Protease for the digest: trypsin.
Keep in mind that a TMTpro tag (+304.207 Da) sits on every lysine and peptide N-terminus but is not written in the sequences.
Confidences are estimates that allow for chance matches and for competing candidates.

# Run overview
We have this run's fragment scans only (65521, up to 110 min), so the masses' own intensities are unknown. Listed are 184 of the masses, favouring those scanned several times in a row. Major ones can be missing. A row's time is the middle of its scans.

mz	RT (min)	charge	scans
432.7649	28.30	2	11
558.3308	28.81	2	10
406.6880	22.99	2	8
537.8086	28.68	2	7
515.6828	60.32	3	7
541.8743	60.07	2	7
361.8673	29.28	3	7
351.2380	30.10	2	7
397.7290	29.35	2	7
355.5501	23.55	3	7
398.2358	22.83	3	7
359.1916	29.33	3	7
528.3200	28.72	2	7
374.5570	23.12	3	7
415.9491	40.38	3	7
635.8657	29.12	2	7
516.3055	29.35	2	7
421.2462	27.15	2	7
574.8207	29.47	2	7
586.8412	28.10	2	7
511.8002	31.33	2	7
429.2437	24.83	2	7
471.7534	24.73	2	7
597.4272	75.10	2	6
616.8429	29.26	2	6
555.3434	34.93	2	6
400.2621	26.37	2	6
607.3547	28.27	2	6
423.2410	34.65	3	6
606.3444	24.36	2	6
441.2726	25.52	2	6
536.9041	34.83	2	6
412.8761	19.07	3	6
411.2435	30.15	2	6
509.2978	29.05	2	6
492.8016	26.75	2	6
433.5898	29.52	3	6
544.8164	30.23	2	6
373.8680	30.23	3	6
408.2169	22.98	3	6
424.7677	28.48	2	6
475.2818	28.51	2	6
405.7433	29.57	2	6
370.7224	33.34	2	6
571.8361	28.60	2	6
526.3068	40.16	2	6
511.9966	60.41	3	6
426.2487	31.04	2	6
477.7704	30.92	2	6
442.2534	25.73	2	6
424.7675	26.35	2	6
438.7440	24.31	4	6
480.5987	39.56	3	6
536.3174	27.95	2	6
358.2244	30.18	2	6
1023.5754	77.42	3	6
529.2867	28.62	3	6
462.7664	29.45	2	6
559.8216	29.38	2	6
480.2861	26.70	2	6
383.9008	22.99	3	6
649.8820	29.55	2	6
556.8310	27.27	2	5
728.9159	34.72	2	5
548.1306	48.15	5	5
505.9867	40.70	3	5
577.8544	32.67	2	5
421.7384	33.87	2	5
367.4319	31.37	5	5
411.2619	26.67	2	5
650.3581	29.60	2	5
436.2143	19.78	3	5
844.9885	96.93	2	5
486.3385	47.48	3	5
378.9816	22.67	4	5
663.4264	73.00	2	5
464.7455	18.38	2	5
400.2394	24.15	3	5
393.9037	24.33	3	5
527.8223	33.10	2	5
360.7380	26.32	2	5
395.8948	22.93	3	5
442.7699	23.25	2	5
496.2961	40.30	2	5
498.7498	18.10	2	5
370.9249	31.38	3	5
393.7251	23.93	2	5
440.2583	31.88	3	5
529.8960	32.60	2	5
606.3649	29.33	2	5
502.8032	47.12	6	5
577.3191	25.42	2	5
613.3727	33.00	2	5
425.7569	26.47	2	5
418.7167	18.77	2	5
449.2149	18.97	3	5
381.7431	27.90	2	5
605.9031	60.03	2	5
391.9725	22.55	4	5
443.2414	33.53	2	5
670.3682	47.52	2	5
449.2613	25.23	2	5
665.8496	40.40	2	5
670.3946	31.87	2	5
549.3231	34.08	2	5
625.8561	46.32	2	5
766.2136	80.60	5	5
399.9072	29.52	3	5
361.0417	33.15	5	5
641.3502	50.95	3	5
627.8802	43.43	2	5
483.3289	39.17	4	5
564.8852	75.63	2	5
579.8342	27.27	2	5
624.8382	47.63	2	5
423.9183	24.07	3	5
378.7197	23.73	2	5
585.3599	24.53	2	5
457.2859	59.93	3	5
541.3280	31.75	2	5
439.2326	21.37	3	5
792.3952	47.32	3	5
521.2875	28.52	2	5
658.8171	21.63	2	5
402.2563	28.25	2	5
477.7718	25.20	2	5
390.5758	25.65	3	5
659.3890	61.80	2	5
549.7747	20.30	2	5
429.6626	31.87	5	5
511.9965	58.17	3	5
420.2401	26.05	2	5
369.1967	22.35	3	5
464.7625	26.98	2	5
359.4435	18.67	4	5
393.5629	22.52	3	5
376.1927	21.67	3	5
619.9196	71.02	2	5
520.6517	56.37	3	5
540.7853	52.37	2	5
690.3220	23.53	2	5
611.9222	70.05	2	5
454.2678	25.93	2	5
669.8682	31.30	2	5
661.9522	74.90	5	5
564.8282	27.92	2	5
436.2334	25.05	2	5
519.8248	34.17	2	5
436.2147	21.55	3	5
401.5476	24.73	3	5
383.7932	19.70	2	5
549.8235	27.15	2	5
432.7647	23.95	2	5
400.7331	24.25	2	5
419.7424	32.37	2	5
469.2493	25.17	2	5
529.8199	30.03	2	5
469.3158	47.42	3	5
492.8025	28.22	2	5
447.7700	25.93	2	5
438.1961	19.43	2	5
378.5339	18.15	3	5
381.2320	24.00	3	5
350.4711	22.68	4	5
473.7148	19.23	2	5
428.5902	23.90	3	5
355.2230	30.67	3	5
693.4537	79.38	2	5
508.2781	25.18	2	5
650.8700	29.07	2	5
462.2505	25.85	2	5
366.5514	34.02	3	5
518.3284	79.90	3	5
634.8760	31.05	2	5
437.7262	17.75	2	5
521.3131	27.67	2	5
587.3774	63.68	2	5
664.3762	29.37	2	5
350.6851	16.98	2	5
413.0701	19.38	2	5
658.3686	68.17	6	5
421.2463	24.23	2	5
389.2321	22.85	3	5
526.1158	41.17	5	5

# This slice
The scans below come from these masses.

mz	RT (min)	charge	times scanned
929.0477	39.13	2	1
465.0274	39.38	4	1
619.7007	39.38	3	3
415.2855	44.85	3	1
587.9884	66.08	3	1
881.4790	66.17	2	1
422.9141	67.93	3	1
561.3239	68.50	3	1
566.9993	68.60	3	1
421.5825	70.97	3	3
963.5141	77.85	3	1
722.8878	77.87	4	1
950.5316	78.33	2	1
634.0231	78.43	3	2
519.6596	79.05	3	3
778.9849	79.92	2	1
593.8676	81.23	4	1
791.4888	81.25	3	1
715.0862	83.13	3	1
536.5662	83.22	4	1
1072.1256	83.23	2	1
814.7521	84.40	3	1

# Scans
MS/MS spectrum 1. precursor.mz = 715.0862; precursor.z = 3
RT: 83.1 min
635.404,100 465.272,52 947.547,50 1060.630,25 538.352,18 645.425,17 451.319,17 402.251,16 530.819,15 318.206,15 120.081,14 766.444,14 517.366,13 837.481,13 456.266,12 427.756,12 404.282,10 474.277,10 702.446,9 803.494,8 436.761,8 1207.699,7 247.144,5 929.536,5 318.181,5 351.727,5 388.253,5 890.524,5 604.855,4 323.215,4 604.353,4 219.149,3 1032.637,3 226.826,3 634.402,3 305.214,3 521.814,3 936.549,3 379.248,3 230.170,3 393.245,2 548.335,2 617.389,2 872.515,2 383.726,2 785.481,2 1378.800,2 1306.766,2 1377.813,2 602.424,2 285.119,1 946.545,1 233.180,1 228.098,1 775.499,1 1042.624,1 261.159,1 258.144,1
Rank 1: VIQGTSGLFVAMPSK
P(correct): 0.99
Lower-ranked matches: none found
Assignments:
ion	m/z
y1	451.32
y2	538.35
y3	635.40
y3^2+	318.21
y4	766.44
y4^2+	383.73
y5	837.48
y6	936.55
b1	404.28
b2	517.37
b3	645.43
b4	702.45
b5	803.49
b6	890.52
b7	947.55
b8	1060.63
b9	1207.70
b10	1306.77
b11	1377.81
y3-H2O	617.39
b5-H2O	785.48
b6-H2O	872.52
b7-H2O	929.54
b8-H2O	1042.62
a5	775.50
a8	1032.64
int. FV-CO	219.15
int. FV	247.14
int. SGL	258.14
int. LF	261.16
int. GLF	318.18
imm F	120.08
intact tag	305.21

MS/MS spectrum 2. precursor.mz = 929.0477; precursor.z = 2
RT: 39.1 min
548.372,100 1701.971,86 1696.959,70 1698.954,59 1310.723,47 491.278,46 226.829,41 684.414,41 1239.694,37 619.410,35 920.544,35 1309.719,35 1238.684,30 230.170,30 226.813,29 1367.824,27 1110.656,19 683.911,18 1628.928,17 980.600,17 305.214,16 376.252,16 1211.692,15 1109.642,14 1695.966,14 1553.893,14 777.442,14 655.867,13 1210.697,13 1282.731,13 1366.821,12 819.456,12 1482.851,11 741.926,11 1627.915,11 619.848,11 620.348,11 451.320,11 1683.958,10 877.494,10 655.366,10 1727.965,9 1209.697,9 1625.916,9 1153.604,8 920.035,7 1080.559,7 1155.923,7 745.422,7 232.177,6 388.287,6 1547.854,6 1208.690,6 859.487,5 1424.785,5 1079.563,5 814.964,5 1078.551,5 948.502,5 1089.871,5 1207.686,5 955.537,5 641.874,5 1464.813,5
Rank 1: ADGKEEAPK
P(correct): 0.99
Lower-ranked matches: none found
Assignments:
ion	m/z
y1	451.32
y2	548.37
y3	619.41
y5	877.49
y7	1366.82
y7^2+	683.91
b1	376.25
b2	491.28
b4	980.60
b5	1109.64
b6	1238.68
b6^2+	619.85
b7	1309.72
b7^2+	655.37
y5-H2O	859.49
y8-NH3	1464.81
a6	1210.70
parent-H2O^2+	920.04
intact tag	305.21
b6^2+ isotope	620.35
b7^2+ isotope	655.87
a6 isotope	1211.69
b6 isotope	1239.69
b7 isotope	1310.72

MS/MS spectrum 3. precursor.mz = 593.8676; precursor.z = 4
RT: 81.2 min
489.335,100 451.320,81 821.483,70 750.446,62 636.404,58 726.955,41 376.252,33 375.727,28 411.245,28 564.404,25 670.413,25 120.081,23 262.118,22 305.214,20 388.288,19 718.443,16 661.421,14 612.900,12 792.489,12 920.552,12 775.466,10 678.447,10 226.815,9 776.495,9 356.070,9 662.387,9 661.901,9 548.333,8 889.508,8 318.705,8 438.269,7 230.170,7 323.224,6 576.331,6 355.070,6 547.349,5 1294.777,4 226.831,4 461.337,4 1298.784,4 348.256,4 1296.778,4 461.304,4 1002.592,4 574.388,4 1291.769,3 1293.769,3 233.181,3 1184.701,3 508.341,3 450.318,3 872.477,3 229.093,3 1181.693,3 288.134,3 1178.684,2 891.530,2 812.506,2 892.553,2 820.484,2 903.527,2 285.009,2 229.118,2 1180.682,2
Rank 1: AIFNAVLDKNNIK
P(correct): 0.99
Lower-ranked matches: none found
Assignments:
ion	m/z
y1	451.32
y2	564.40
y3	678.45
y4	792.49
y5^2+	612.90
y6^2+	670.41
y7^2+	726.96
y8^2+	776.50
b1	376.25
b2	489.34
b3	636.40
b4	750.45
b5	821.48
b6	920.55
y3-NH3	661.42
y4-NH3	775.47
y6-NH3^2+	661.90
y7-NH3^2+	718.44
b6-NH3	903.53
a1	348.26
a2	461.34
a6	892.55
int. NN	229.09
int. LD	229.12
int. FN	262.12
int. KN	547.35
int. DK	548.33
imm F	120.08
intact tag	305.21

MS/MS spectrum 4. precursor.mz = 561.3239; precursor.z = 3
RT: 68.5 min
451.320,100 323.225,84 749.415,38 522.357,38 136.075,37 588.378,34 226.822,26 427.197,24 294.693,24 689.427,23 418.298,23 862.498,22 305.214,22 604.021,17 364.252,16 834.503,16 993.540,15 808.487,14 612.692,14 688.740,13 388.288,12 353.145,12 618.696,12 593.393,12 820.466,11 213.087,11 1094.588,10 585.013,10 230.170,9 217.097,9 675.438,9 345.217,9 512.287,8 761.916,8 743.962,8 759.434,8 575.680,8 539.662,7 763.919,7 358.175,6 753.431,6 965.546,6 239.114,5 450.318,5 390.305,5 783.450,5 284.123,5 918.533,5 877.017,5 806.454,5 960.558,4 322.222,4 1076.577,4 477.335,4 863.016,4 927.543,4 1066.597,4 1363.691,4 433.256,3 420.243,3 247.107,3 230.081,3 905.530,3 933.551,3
Rank 1: Q(-17.03)VFSIMTHK
P(correct): 0.60
Lower-ranked matches: something else [0.40]
Assignments:
ion	m/z
y1	451.32
y2	588.38
y2^2+	294.69
y3	689.43
y3^2+	345.22
y4	820.47
y5	933.55
b4	749.42
b5	862.50
b6	993.54
b7	1094.59
b7-H2O	1076.58
a5	834.50
a6	965.55
a7	1066.60
intact tag	305.21

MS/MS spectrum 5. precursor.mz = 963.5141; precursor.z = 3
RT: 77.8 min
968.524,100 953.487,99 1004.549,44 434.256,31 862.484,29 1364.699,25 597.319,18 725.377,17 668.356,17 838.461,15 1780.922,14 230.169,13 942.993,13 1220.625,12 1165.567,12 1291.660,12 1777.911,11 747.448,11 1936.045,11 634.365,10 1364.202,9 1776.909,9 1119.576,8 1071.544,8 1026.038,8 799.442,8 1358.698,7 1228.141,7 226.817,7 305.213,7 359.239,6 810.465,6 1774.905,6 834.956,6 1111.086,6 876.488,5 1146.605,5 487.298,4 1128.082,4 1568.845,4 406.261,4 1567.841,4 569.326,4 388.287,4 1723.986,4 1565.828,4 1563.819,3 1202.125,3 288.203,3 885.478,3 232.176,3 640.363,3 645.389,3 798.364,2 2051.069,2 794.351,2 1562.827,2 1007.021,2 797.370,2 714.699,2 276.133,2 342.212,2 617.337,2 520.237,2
Rank 1: EYAGIDPDKATDQEIFQAIR
P(correct): 0.99
Lower-ranked matches: none found
Assignments:
ion	m/z
y2	288.20
y3	359.24
y4	487.30
y5	634.37
y6	747.45
y7	876.49
y8	1004.55
y9	1119.58
y10	1220.63
y11	1291.66
y12^2+	862.48
y14	1936.05
y14^2+	968.52
y15	2051.07
y15^2+	1026.04
y17^2+	1111.09
y18^2+	1146.61
y19^2+	1228.14
b1	434.26
b2	597.32
b3	668.36
b4	725.38
b5	838.46
b6	953.49
b8	1165.57
b9^2+	799.44
b10^2+	834.96
b11^2+	885.48
b12^2+	942.99
b13^2+	1007.02
b14^2+	1071.54
b15^2+	1128.08
y3-NH3	342.21
y5-NH3	617.34
a1	406.26
a2	569.33
a3	640.36
a5	810.47
int. FQ	276.13
int. PDK	645.39
intact tag	305.21

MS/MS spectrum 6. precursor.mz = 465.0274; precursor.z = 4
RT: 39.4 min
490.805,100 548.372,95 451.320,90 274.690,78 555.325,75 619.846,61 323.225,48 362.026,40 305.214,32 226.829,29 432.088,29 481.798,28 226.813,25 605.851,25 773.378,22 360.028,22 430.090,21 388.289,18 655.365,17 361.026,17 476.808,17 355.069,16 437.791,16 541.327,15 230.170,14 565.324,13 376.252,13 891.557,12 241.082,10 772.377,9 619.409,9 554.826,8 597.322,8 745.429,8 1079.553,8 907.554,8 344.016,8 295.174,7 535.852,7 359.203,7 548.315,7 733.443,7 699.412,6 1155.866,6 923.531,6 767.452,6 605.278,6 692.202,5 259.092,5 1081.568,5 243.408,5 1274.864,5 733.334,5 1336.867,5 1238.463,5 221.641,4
Same neutral mass as scan 2, in a different charge state and at about the same time. Recurring here: scan 2's b1, b6^2+, b7^2+, y1, y2 and y3.
Rank 1: ADGKEEAPK
P(correct): 0.99
Lower-ranked matches: none found
Assignments:
ion	m/z
y1	451.32
y2	548.37
y2^2+	274.69
y3	619.41
b1	376.25
b4^2+	490.81
b5^2+	555.33
b6^2+	619.85
b7^2+	655.37
b4-H2O^2+	481.80
int. EE-H2O	241.08
int. EE	259.09
intact tag	305.21

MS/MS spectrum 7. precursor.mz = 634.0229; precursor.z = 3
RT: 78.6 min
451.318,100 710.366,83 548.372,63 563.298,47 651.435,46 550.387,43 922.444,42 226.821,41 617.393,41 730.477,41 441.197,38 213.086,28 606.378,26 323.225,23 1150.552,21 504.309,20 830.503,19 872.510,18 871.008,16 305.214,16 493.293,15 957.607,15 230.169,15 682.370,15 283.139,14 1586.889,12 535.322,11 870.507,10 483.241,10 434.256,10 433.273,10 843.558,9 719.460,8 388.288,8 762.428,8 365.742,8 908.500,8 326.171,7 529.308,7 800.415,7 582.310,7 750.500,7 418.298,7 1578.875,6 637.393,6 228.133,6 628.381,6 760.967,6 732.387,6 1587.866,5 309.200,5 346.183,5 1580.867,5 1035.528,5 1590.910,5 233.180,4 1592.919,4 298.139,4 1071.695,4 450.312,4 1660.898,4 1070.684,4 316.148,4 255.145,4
Rank 1: EEFPDLDVTVK
P(correct): 0.99
Lower-ranked matches: none found
Assignments:
ion	m/z
y1	451.32
y2	550.39
y3	651.44
y4	750.50
y5^2+	433.27
b1	434.26
b2	563.30
b3	710.37
b5	922.44
b6	1035.53
b7	1150.55
a3	682.37
int. DVT-H2O	298.14
int. DVT	316.15
int. PDL	326.17
int. PDLD	441.20
intact tag	305.21
Likely also present: QALILNLPGQPK, 3+, precursor 634.07. Ions: b2 504.31, y2 548.37, b3 617.39, b4 730.48, y5 830.50, b5 843.56, b6 957.61, b7 1070.68

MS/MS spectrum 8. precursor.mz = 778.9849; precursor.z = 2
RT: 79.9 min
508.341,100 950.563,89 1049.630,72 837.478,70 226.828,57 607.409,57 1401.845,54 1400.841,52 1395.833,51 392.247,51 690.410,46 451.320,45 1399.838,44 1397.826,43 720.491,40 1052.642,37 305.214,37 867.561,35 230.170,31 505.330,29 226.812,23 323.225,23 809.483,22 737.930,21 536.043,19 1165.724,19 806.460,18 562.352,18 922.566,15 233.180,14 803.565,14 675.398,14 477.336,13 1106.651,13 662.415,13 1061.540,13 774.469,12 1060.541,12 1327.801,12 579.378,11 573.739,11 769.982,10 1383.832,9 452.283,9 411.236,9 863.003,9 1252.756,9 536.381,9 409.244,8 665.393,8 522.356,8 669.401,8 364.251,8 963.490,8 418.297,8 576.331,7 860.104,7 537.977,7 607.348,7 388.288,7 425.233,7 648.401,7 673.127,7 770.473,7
Rank 1: SIGQFLVGK
P(correct): 0.99
Lower-ranked matches: none found
Assignments:
ion	m/z
y1	451.32
y2	508.34
y3	607.41
y4	720.49
y5	867.56
y7	1052.64
y8	1165.72
b1	392.25
b2	505.33
b3	562.35
b4	690.41
b5	837.48
b6	950.56
b7	1049.63
b8	1106.65
a1	364.25
a2	477.34
a4	662.42
a5	809.48
a6	922.57
parent-H2O^2+	769.98
parent-NH3^2+	770.47
intact tag	305.21

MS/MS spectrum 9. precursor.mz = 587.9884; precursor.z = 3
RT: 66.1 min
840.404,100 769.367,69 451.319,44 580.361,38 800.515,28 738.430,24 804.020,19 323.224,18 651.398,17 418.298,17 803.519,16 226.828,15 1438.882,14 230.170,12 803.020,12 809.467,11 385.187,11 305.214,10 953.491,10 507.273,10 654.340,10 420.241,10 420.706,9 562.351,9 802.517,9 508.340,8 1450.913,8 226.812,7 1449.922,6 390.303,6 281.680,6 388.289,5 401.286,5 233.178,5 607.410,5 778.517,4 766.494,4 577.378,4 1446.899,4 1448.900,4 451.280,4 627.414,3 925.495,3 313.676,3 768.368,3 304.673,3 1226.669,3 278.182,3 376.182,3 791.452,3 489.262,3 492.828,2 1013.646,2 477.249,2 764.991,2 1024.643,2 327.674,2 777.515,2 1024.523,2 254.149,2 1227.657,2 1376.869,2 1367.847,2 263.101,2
Rank 1: DSFDALASAEK
P(correct): 0.99
Lower-ranked matches: none found
Assignments:
ion	m/z
y1	451.32
y2	580.36
y3	651.40
y4	738.43
y5	809.47
b1	420.24
b2	507.27
b3	654.34
b4	769.37
b5	840.40
b6	953.49
b7	1024.52
y2-H2O	562.35
y2-H2O^2+	281.68
y5-H2O	791.45
b2-H2O	489.26
a6	925.50
int. FD	263.10
intact tag	305.21

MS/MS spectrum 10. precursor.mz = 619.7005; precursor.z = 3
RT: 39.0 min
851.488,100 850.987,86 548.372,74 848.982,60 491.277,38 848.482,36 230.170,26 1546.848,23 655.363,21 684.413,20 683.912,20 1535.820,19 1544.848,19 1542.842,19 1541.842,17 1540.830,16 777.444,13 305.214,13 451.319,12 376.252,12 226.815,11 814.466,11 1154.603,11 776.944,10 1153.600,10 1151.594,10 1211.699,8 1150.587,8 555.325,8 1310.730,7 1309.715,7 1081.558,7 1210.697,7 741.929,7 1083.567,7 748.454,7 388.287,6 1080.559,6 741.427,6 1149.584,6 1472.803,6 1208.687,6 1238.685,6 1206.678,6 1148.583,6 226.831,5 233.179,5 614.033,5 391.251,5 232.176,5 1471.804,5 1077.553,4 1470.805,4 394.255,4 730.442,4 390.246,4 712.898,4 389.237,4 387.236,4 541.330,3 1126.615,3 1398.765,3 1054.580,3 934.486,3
The same neutral mass as scan 6, in a different charge state and at about the same time. Shared peaks include that scan's b1, b5^2+, b7^2+, y1 and y2.
Rank 1: ADGKEEAPK
P(correct): 0.99
Lower-ranked matches: none found
Assignments:
ion	m/z
y1	451.32
y2	548.37
y4	748.45
y7^2+	683.91
y8^2+	741.43
b1	376.25
b2	491.28
b5^2+	555.33
b6	1238.69
b7	1309.72
b7^2+	655.36
y4-H2O	730.44
a6	1210.70
intact tag	305.21
y7^2+ isotope	684.41
y8^2+ isotope	741.93
a6 isotope	1211.70

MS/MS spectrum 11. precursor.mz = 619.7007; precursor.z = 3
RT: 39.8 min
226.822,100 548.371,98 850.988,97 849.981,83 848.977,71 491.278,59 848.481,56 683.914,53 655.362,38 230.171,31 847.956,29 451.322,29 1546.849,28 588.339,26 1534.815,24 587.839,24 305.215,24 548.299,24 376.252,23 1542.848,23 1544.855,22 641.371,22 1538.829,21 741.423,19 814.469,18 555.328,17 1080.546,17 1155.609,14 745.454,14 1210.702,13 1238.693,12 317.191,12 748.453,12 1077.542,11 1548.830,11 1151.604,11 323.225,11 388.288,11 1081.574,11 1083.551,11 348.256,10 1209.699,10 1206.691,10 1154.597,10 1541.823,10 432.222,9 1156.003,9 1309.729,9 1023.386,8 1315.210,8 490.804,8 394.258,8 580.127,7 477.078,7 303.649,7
Same neutral mass as scan 6, in a different charge state and at about the same time. Shared peaks include scan 6's b1, b4^2+, b5^2+, b7^2+, y1 and y2.
Rank 1: ADGKEEAPK
P(correct): 0.99
Lower-ranked matches: none found
Assignments:
ion	m/z
y1	451.32
y2	548.37
y4	748.45
y7^2+	683.91
y8^2+	741.42
b1	376.25
b2	491.28
b3	548.30
b4^2+	490.80
b5^2+	555.33
b6	1238.69
b7	1309.73
b7^2+	655.36
a1	348.26
intact tag	305.22

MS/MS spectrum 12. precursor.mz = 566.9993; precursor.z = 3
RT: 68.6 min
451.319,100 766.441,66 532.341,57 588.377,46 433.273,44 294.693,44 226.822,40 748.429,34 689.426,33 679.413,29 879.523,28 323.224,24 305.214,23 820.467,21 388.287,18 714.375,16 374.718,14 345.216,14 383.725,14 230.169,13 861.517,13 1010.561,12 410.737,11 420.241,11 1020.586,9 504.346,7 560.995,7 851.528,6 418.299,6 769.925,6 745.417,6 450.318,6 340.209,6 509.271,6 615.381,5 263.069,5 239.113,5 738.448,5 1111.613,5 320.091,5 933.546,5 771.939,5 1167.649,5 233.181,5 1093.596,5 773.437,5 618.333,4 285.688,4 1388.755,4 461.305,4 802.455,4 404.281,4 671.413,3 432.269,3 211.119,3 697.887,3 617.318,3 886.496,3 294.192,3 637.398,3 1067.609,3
Rank 1: QVFSIMTHK
P(correct): 0.99
Lower-ranked matches: none found
Assignments:
ion	m/z
y1	451.32
y2	588.38
y2^2+	294.69
y3	689.43
y3^2+	345.22
y4	820.47
y4^2+	410.74
y5	933.55
y6	1020.59
y7	1167.65
b1	433.27
b2	532.34
b3	679.41
b4	766.44
b5	879.52
b6	1010.56
b7	1111.61
y3-H2O	671.41
y4-H2O	802.46
b4-H2O	748.43
b5-H2O	861.52
b7-H2O	1093.60
a2	504.35
a4	738.45
a5	851.53
parent-H2O^3+	561.00
int. TH-CO	211.12
int. TH	239.11
intact tag	305.21

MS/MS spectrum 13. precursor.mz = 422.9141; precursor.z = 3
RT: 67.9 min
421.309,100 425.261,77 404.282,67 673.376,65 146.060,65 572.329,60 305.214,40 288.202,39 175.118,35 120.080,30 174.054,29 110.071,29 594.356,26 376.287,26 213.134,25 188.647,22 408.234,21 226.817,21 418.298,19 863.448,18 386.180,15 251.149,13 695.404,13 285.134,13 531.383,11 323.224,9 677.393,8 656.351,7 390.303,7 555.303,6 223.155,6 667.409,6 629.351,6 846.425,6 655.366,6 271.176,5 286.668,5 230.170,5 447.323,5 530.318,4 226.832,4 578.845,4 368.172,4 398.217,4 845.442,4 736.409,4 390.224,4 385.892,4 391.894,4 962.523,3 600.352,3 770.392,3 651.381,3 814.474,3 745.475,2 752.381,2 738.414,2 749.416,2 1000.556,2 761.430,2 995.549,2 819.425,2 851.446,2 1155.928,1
Rank 1: VW(+3.99)TFHLR
P(correct): 0.90
Lower-ranked matches: none found
Assignments:
ion	m/z
y1	175.12
y2	288.20
y3	425.26
y3^2+	213.13
y4	572.33
y4^2+	286.67
y5	673.38
y6	863.45
b1	404.28
b2	594.36
b3	695.40
y2-NH3	271.18
y3-NH3	408.23
y4-NH3	555.30
y5-H2O	655.37
y5-NH3	656.35
y6-H2O	845.44
y6-NH3	846.43
b3-H2O	677.39
a1	376.29
a3	667.41
int. HL-CO	223.16
int. HL	251.15
int. FH	285.13
int. TFH-H2O	368.17
int. TFH	386.18
int. FHL	398.22
imm H	110.07
imm F	120.08
intact tag	305.21

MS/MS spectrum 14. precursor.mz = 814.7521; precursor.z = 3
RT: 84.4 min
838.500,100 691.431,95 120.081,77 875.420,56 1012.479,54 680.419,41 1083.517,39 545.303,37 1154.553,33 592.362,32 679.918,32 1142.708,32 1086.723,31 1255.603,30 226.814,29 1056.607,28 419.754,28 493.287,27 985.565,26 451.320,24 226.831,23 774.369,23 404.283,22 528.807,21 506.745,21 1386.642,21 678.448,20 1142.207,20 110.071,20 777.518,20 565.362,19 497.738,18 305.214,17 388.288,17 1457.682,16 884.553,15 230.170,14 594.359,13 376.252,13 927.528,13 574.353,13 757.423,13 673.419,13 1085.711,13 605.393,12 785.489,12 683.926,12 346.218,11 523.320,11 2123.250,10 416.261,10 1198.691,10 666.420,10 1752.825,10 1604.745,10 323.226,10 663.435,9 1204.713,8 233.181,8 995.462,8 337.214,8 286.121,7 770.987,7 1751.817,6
Rank 1: VTSVFFAMTAAHTNDELQR
P(correct): 0.99
Lower-ranked matches: none found
Assignments:
ion	m/z
y3	416.26
y4	545.30
y6	774.37
y7	875.42
y8	1012.48
y8^2+	506.75
y9	1083.52
y10	1154.55
y11	1255.60
y12	1386.64
y13	1457.68
y14	1604.75
y15	1751.82
b1	404.28
b3	592.36
b4	691.43
b5	838.50
b6	985.57
b7	1056.61
y8-NH3	995.46
y8-H2O^2+	497.74
b3-H2O	574.35
b4-H2O	673.42
a4	663.44
imm H	110.07
imm F	120.08
intact tag	305.21
y15 isotope	1752.83

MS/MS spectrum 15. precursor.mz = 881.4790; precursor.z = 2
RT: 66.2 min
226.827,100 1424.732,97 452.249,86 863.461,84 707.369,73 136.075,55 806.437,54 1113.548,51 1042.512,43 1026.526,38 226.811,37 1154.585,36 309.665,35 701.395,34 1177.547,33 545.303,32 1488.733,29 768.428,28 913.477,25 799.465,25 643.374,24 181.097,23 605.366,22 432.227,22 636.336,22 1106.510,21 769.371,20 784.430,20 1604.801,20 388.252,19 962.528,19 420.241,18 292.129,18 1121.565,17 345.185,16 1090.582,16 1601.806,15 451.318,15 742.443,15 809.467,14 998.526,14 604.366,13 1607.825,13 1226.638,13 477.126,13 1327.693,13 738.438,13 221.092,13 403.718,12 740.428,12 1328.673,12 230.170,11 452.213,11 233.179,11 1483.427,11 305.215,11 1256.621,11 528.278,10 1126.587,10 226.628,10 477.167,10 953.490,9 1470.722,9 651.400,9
The same neutral mass as scan 9, in a different charge state and at about the same time. The peaks in common include scan 9's b1, b4, b6, y1, y3, y4 and y5.
Rank 1: DSFDALASAEK
P(correct): 0.90
Lower-ranked matches: none found
Assignments:
ion	m/z
y1	451.32
y3	651.40
y4	738.44
y5	809.47
b1	420.24
b4	769.37
b6	953.49
b3-H2O	636.34
intact tag	305.22

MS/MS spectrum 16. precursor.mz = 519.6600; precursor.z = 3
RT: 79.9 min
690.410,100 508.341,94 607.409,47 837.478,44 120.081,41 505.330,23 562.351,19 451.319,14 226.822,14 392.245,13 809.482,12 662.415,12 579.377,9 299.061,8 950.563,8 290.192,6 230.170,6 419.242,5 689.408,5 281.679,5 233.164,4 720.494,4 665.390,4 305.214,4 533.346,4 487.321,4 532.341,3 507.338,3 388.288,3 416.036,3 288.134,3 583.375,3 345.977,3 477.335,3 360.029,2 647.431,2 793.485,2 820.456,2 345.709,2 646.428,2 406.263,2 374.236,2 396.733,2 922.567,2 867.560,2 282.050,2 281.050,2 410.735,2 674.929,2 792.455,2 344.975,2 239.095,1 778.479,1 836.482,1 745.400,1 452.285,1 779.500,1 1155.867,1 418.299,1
Same neutral mass as scan 8, at another charge and at about the same time. The peaks in common include scan 8's b4, b5, b6, y1, y2, y3, y4 and y5.
Rank 1: SIGQFLVGK
P(correct): 0.99
Lower-ranked matches: none found
Assignments:
ion	m/z
y1	451.32
y2	508.34
y3	607.41
y4	720.49
y5	867.56
b1	392.25
b2	505.33
b3	562.35
b4	690.41
b5	837.48
b6	950.56
b2-H2O	487.32
b5-NH3	820.46
a2	477.34
a4	662.42
a5	809.48
a6	922.57
imm F	120.08
intact tag	305.21

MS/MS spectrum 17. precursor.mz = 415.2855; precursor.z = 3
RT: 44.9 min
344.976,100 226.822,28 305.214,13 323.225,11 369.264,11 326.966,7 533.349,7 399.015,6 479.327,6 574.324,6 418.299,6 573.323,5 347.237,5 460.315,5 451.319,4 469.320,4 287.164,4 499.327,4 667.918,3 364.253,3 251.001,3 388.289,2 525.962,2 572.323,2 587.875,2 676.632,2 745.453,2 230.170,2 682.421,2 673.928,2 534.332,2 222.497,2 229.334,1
Rank 1: not identified

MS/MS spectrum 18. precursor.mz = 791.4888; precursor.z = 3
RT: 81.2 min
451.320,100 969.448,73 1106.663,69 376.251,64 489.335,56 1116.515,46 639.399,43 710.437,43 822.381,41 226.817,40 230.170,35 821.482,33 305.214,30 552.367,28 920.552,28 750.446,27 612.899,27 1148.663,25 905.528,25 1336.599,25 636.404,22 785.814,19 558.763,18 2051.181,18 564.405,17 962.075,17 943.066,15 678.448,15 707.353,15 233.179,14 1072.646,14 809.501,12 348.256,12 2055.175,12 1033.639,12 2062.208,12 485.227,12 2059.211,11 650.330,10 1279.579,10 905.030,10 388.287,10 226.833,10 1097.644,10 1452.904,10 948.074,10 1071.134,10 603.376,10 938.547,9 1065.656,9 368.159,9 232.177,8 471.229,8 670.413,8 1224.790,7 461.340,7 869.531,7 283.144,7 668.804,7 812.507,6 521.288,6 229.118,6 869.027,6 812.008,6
Same neutral mass as scan 3, at another charge and at about the same time. The peaks in common include scan 3's b4, b5, b6, y1, y2, y3, y5^2+ and y6^2+.
Rank 1: AIFNAVLDKNNIK
P(correct): 0.99
Lower-ranked matches: none found
Assignments:
ion	m/z
y1	451.32
y2	564.41
y3	678.45
y5	1224.79
y5^2+	612.90
y6^2+	670.41
y7	1452.90
y9^2+	812.01
y10^2+	869.03
b1	376.25
b2	489.34
b3	636.40
b4	750.45
b5	821.48
b6	920.55
b7	1033.64
b8	1148.66
b11^2+	905.03
a1	348.26
a2	461.34
parent-NH3^3+	785.81
intact tag	305.21
y9^2+ isotope	812.51
y10^2+ isotope	869.53

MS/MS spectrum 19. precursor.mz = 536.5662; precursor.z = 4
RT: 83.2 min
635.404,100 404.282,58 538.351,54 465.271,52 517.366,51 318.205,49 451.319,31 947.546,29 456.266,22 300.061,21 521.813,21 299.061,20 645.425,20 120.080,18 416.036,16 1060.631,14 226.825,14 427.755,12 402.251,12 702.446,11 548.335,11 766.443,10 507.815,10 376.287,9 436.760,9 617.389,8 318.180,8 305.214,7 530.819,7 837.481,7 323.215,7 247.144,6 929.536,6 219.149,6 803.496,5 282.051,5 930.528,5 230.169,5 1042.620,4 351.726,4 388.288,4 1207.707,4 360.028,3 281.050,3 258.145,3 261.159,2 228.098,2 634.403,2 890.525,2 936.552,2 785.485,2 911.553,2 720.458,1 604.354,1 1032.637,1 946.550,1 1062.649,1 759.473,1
The same neutral mass as scan 1, in a different charge state and at about the same time. Shared peaks include scan 1's b9, y1, y2, y3, y3^2+, y4, y5 and y6.
Rank 1: VIQGTSGLFVAMPSK
P(correct): 0.99
Lower-ranked matches: none found
Assignments:
ion	m/z
y1	451.32
y2	538.35
y3	635.40
y3^2+	318.21
y4	766.44
y5	837.48
y6	936.55
b1	404.28
b2	517.37
b3	645.43
b4	702.45
b5	803.50
b6	890.53
b7	947.55
b8	1060.63
b9	1207.71
y3-H2O	617.39
b5-H2O	785.49
b7-H2O	929.54
b7-NH3	930.53
b8-H2O	1042.62
a1	376.29
a8	1032.64
int. FV-CO	219.15
int. FV	247.14
int. SGL	258.15
int. LF	261.16
int. GLF	318.18
imm F	120.08
intact tag	305.21

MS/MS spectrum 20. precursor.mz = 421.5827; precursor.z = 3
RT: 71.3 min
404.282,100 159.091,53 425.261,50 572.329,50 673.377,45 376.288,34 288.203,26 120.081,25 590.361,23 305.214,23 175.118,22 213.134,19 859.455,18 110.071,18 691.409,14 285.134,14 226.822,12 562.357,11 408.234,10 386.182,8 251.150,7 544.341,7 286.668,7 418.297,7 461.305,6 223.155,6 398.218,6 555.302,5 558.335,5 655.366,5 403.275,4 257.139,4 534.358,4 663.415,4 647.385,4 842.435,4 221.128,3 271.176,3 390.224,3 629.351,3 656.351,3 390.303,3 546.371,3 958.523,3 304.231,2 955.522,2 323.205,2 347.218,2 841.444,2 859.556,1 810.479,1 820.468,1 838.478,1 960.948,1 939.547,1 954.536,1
Relative to scan 13, this peptide measures about 3.99 Da lighter. Shared peaks include scan 13's b1, y1, y2, y3, y3^2+, y4, y4^2+ and y5. Moved by the same mass: that scan's b2 to 590.36, b3 to 691.41, y6 to 859.46.
Rank 1: VWTFHLR
P(correct): 0.99
Lower-ranked matches: none found
Assignments:
ion	m/z
y1	175.12
y2	288.20
y3	425.26
y3^2+	213.13
y4	572.33
y4^2+	286.67
y5	673.38
y6	859.46
b1	404.28
b2	590.36
b3	691.41
b4	838.48
y2-NH3	271.18
y3-NH3	408.23
y4-NH3	555.30
y5-H2O	655.37
y5-NH3	656.35
y6-H2O	841.44
y6-NH3	842.44
b4-H2O	820.47
a1	376.29
a3	663.42
a4	810.48
int. HL-CO	223.16
int. HL	251.15
int. FH-CO	257.14
int. FH	285.13
int. TFH	386.18
int. FHL	398.22
imm H	110.07
imm F	120.08
imm W	159.09
intact tag	305.21

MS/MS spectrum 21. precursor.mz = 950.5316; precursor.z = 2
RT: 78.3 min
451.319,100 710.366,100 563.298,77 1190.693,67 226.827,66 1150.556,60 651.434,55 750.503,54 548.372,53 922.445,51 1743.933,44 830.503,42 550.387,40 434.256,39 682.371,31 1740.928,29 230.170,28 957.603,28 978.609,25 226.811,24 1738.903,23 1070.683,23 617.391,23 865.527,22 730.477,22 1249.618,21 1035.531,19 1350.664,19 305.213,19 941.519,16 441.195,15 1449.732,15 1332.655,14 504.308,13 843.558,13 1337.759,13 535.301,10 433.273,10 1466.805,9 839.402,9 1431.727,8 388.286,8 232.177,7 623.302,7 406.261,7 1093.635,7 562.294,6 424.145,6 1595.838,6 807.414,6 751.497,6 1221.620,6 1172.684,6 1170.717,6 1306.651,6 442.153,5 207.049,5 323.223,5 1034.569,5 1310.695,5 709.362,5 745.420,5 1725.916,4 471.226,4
Same neutral mass as scan 7, at another charge and at about the same time. Recurring here: that scan's b5, b6, b7, y1, y2, y3, y4 and y5^2+.
Rank 1: EEFPDLDVTVK
P(correct): 0.99
Lower-ranked matches: none found
Assignments:
ion	m/z
y1	451.32
y2	550.39
y3	651.43
y4	750.50
y5	865.53
y5^2+	433.27
y6	978.61
y7	1093.64
y8	1190.69
y9	1337.76
y10	1466.81
b1	434.26
b2	563.30
b3	710.37
b4	807.41
b5	922.45
b6	1035.53
b7	1150.56
b8	1249.62
b9	1350.66
b10	1449.73
y8-H2O	1172.68
b9-H2O	1332.66
b10-H2O	1431.73
a1	406.26
a2	535.30
a3	682.37
parent-H2O^2+	941.52
int. PDLD	441.20
intact tag	305.21
Likely also present: QALILNLPGQPK, 2+, precursor 950.60. Ions: b2 504.31, y2 548.37, b3 617.39, b4 730.48, y5 830.50, b5 843.56, b6 957.60, b7 1070.68, y8 1170.72

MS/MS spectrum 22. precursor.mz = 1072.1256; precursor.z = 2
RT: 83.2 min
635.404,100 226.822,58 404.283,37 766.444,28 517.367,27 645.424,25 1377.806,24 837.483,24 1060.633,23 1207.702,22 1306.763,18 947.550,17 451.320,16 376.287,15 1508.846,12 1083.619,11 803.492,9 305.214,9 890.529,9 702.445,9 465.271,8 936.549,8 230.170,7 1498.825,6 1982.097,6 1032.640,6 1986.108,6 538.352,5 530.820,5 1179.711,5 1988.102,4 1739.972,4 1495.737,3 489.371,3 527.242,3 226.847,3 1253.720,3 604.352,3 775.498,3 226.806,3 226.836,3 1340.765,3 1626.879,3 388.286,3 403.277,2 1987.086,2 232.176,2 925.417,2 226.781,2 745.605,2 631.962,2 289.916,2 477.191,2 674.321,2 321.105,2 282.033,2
The same neutral mass as scan 1, at another charge and at about the same time. Shared peaks include that scan's b10, b11, y1, y2, y3, y4, y5 and y6.
Rank 1: VIQGTSGLFVAMPSK
P(correct): 0.99
Lower-ranked matches: none found
Assignments:
ion	m/z
y1	451.32
y2	538.35
y3	635.40
y4	766.44
y5	837.48
y6	936.55
y7	1083.62
y9	1253.72
y10	1340.77
y12	1498.83
y13	1626.88
y14	1739.97
b1	404.28
b2	517.37
b3	645.42
b4	702.45
b5	803.49
b6	890.53
b7	947.55
b8	1060.63
b9	1207.70
b10	1306.76
b11	1377.81
b12	1508.85
a1	376.29
a2	489.37
a5	775.50
a8	1032.64
a9	1179.71
intact tag	305.21

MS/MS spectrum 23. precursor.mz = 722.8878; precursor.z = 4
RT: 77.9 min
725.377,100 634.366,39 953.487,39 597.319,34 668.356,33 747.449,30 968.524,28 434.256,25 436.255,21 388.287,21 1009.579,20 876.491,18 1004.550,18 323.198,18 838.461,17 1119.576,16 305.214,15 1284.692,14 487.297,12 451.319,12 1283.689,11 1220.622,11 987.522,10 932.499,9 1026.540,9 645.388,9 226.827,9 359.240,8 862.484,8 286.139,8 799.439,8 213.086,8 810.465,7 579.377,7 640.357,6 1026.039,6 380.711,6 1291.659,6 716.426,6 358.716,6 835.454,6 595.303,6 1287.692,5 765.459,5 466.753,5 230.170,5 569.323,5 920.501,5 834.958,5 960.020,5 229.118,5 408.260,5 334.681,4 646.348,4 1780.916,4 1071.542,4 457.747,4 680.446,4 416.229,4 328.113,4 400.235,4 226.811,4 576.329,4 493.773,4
The same neutral mass as scan 5, in a different charge state and at about the same time. The peaks in common include that scan's y7, y8, y9, y10, y11, y12^2+, y14^2+ and y15^2+.
Rank 1: EYAGIDPDKATDQEIFQAIR
P(correct): 0.99
Lower-ranked matches: none found
Assignments:
ion	m/z
y3	359.24
y4	487.30
y5	634.37
y6	747.45
y7	876.49
y8	1004.55
y9	1119.58
y10	1220.62
y11	1291.66
y12^2+	862.48
y14^2+	968.52
y15^2+	1026.04
b1	434.26
b2	597.32
b3	668.36
b4	725.38
b5	838.46
b6	953.49
b9^2+	799.44
b10^2+	834.96
b14^2+	1071.54
y8-NH3	987.52
y8-H2O^2+	493.77
y14-NH3^2+	960.02
a2	569.32
a3	640.36
a5	810.47
int. DP	213.09
int. ID	229.12
int. GID	286.14
int. DPD	328.11
int. PDK	645.39
int. PDKA	716.43
int. PDKATD	932.50
intact tag	305.21
b10^2+ isotope	835.45
y15^2+ isotope	1026.54

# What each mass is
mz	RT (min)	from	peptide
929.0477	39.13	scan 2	ADGKEEAPK
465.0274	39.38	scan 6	ADGKEEAPK
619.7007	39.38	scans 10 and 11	ADGKEEAPK
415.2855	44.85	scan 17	no label
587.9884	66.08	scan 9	DSFDALASAEK
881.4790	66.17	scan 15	DSFDALASAEK
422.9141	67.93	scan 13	VW(+3.99)TFHLR
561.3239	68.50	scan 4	Q(-17.03)VFSIMTHK (uncertain)
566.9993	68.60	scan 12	QVFSIMTHK
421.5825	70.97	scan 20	VWTFHLR
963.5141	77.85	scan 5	EYAGIDPDKATDQEIFQAIR
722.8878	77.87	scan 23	EYAGIDPDKATDQEIFQAIR
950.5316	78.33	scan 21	EEFPDLDVTVK
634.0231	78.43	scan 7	EEFPDLDVTVK
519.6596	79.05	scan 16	SIGQFLVGK
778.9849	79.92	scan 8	SIGQFLVGK
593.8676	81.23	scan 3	AIFNAVLDKNNIK
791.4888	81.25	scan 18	AIFNAVLDKNNIK
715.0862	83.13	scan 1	VIQGTSGLFVAMPSK
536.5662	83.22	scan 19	VIQGTSGLFVAMPSK
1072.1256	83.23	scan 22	VIQGTSGLFVAMPSK
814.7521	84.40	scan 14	VTSVFFAMTAAHTNDELQR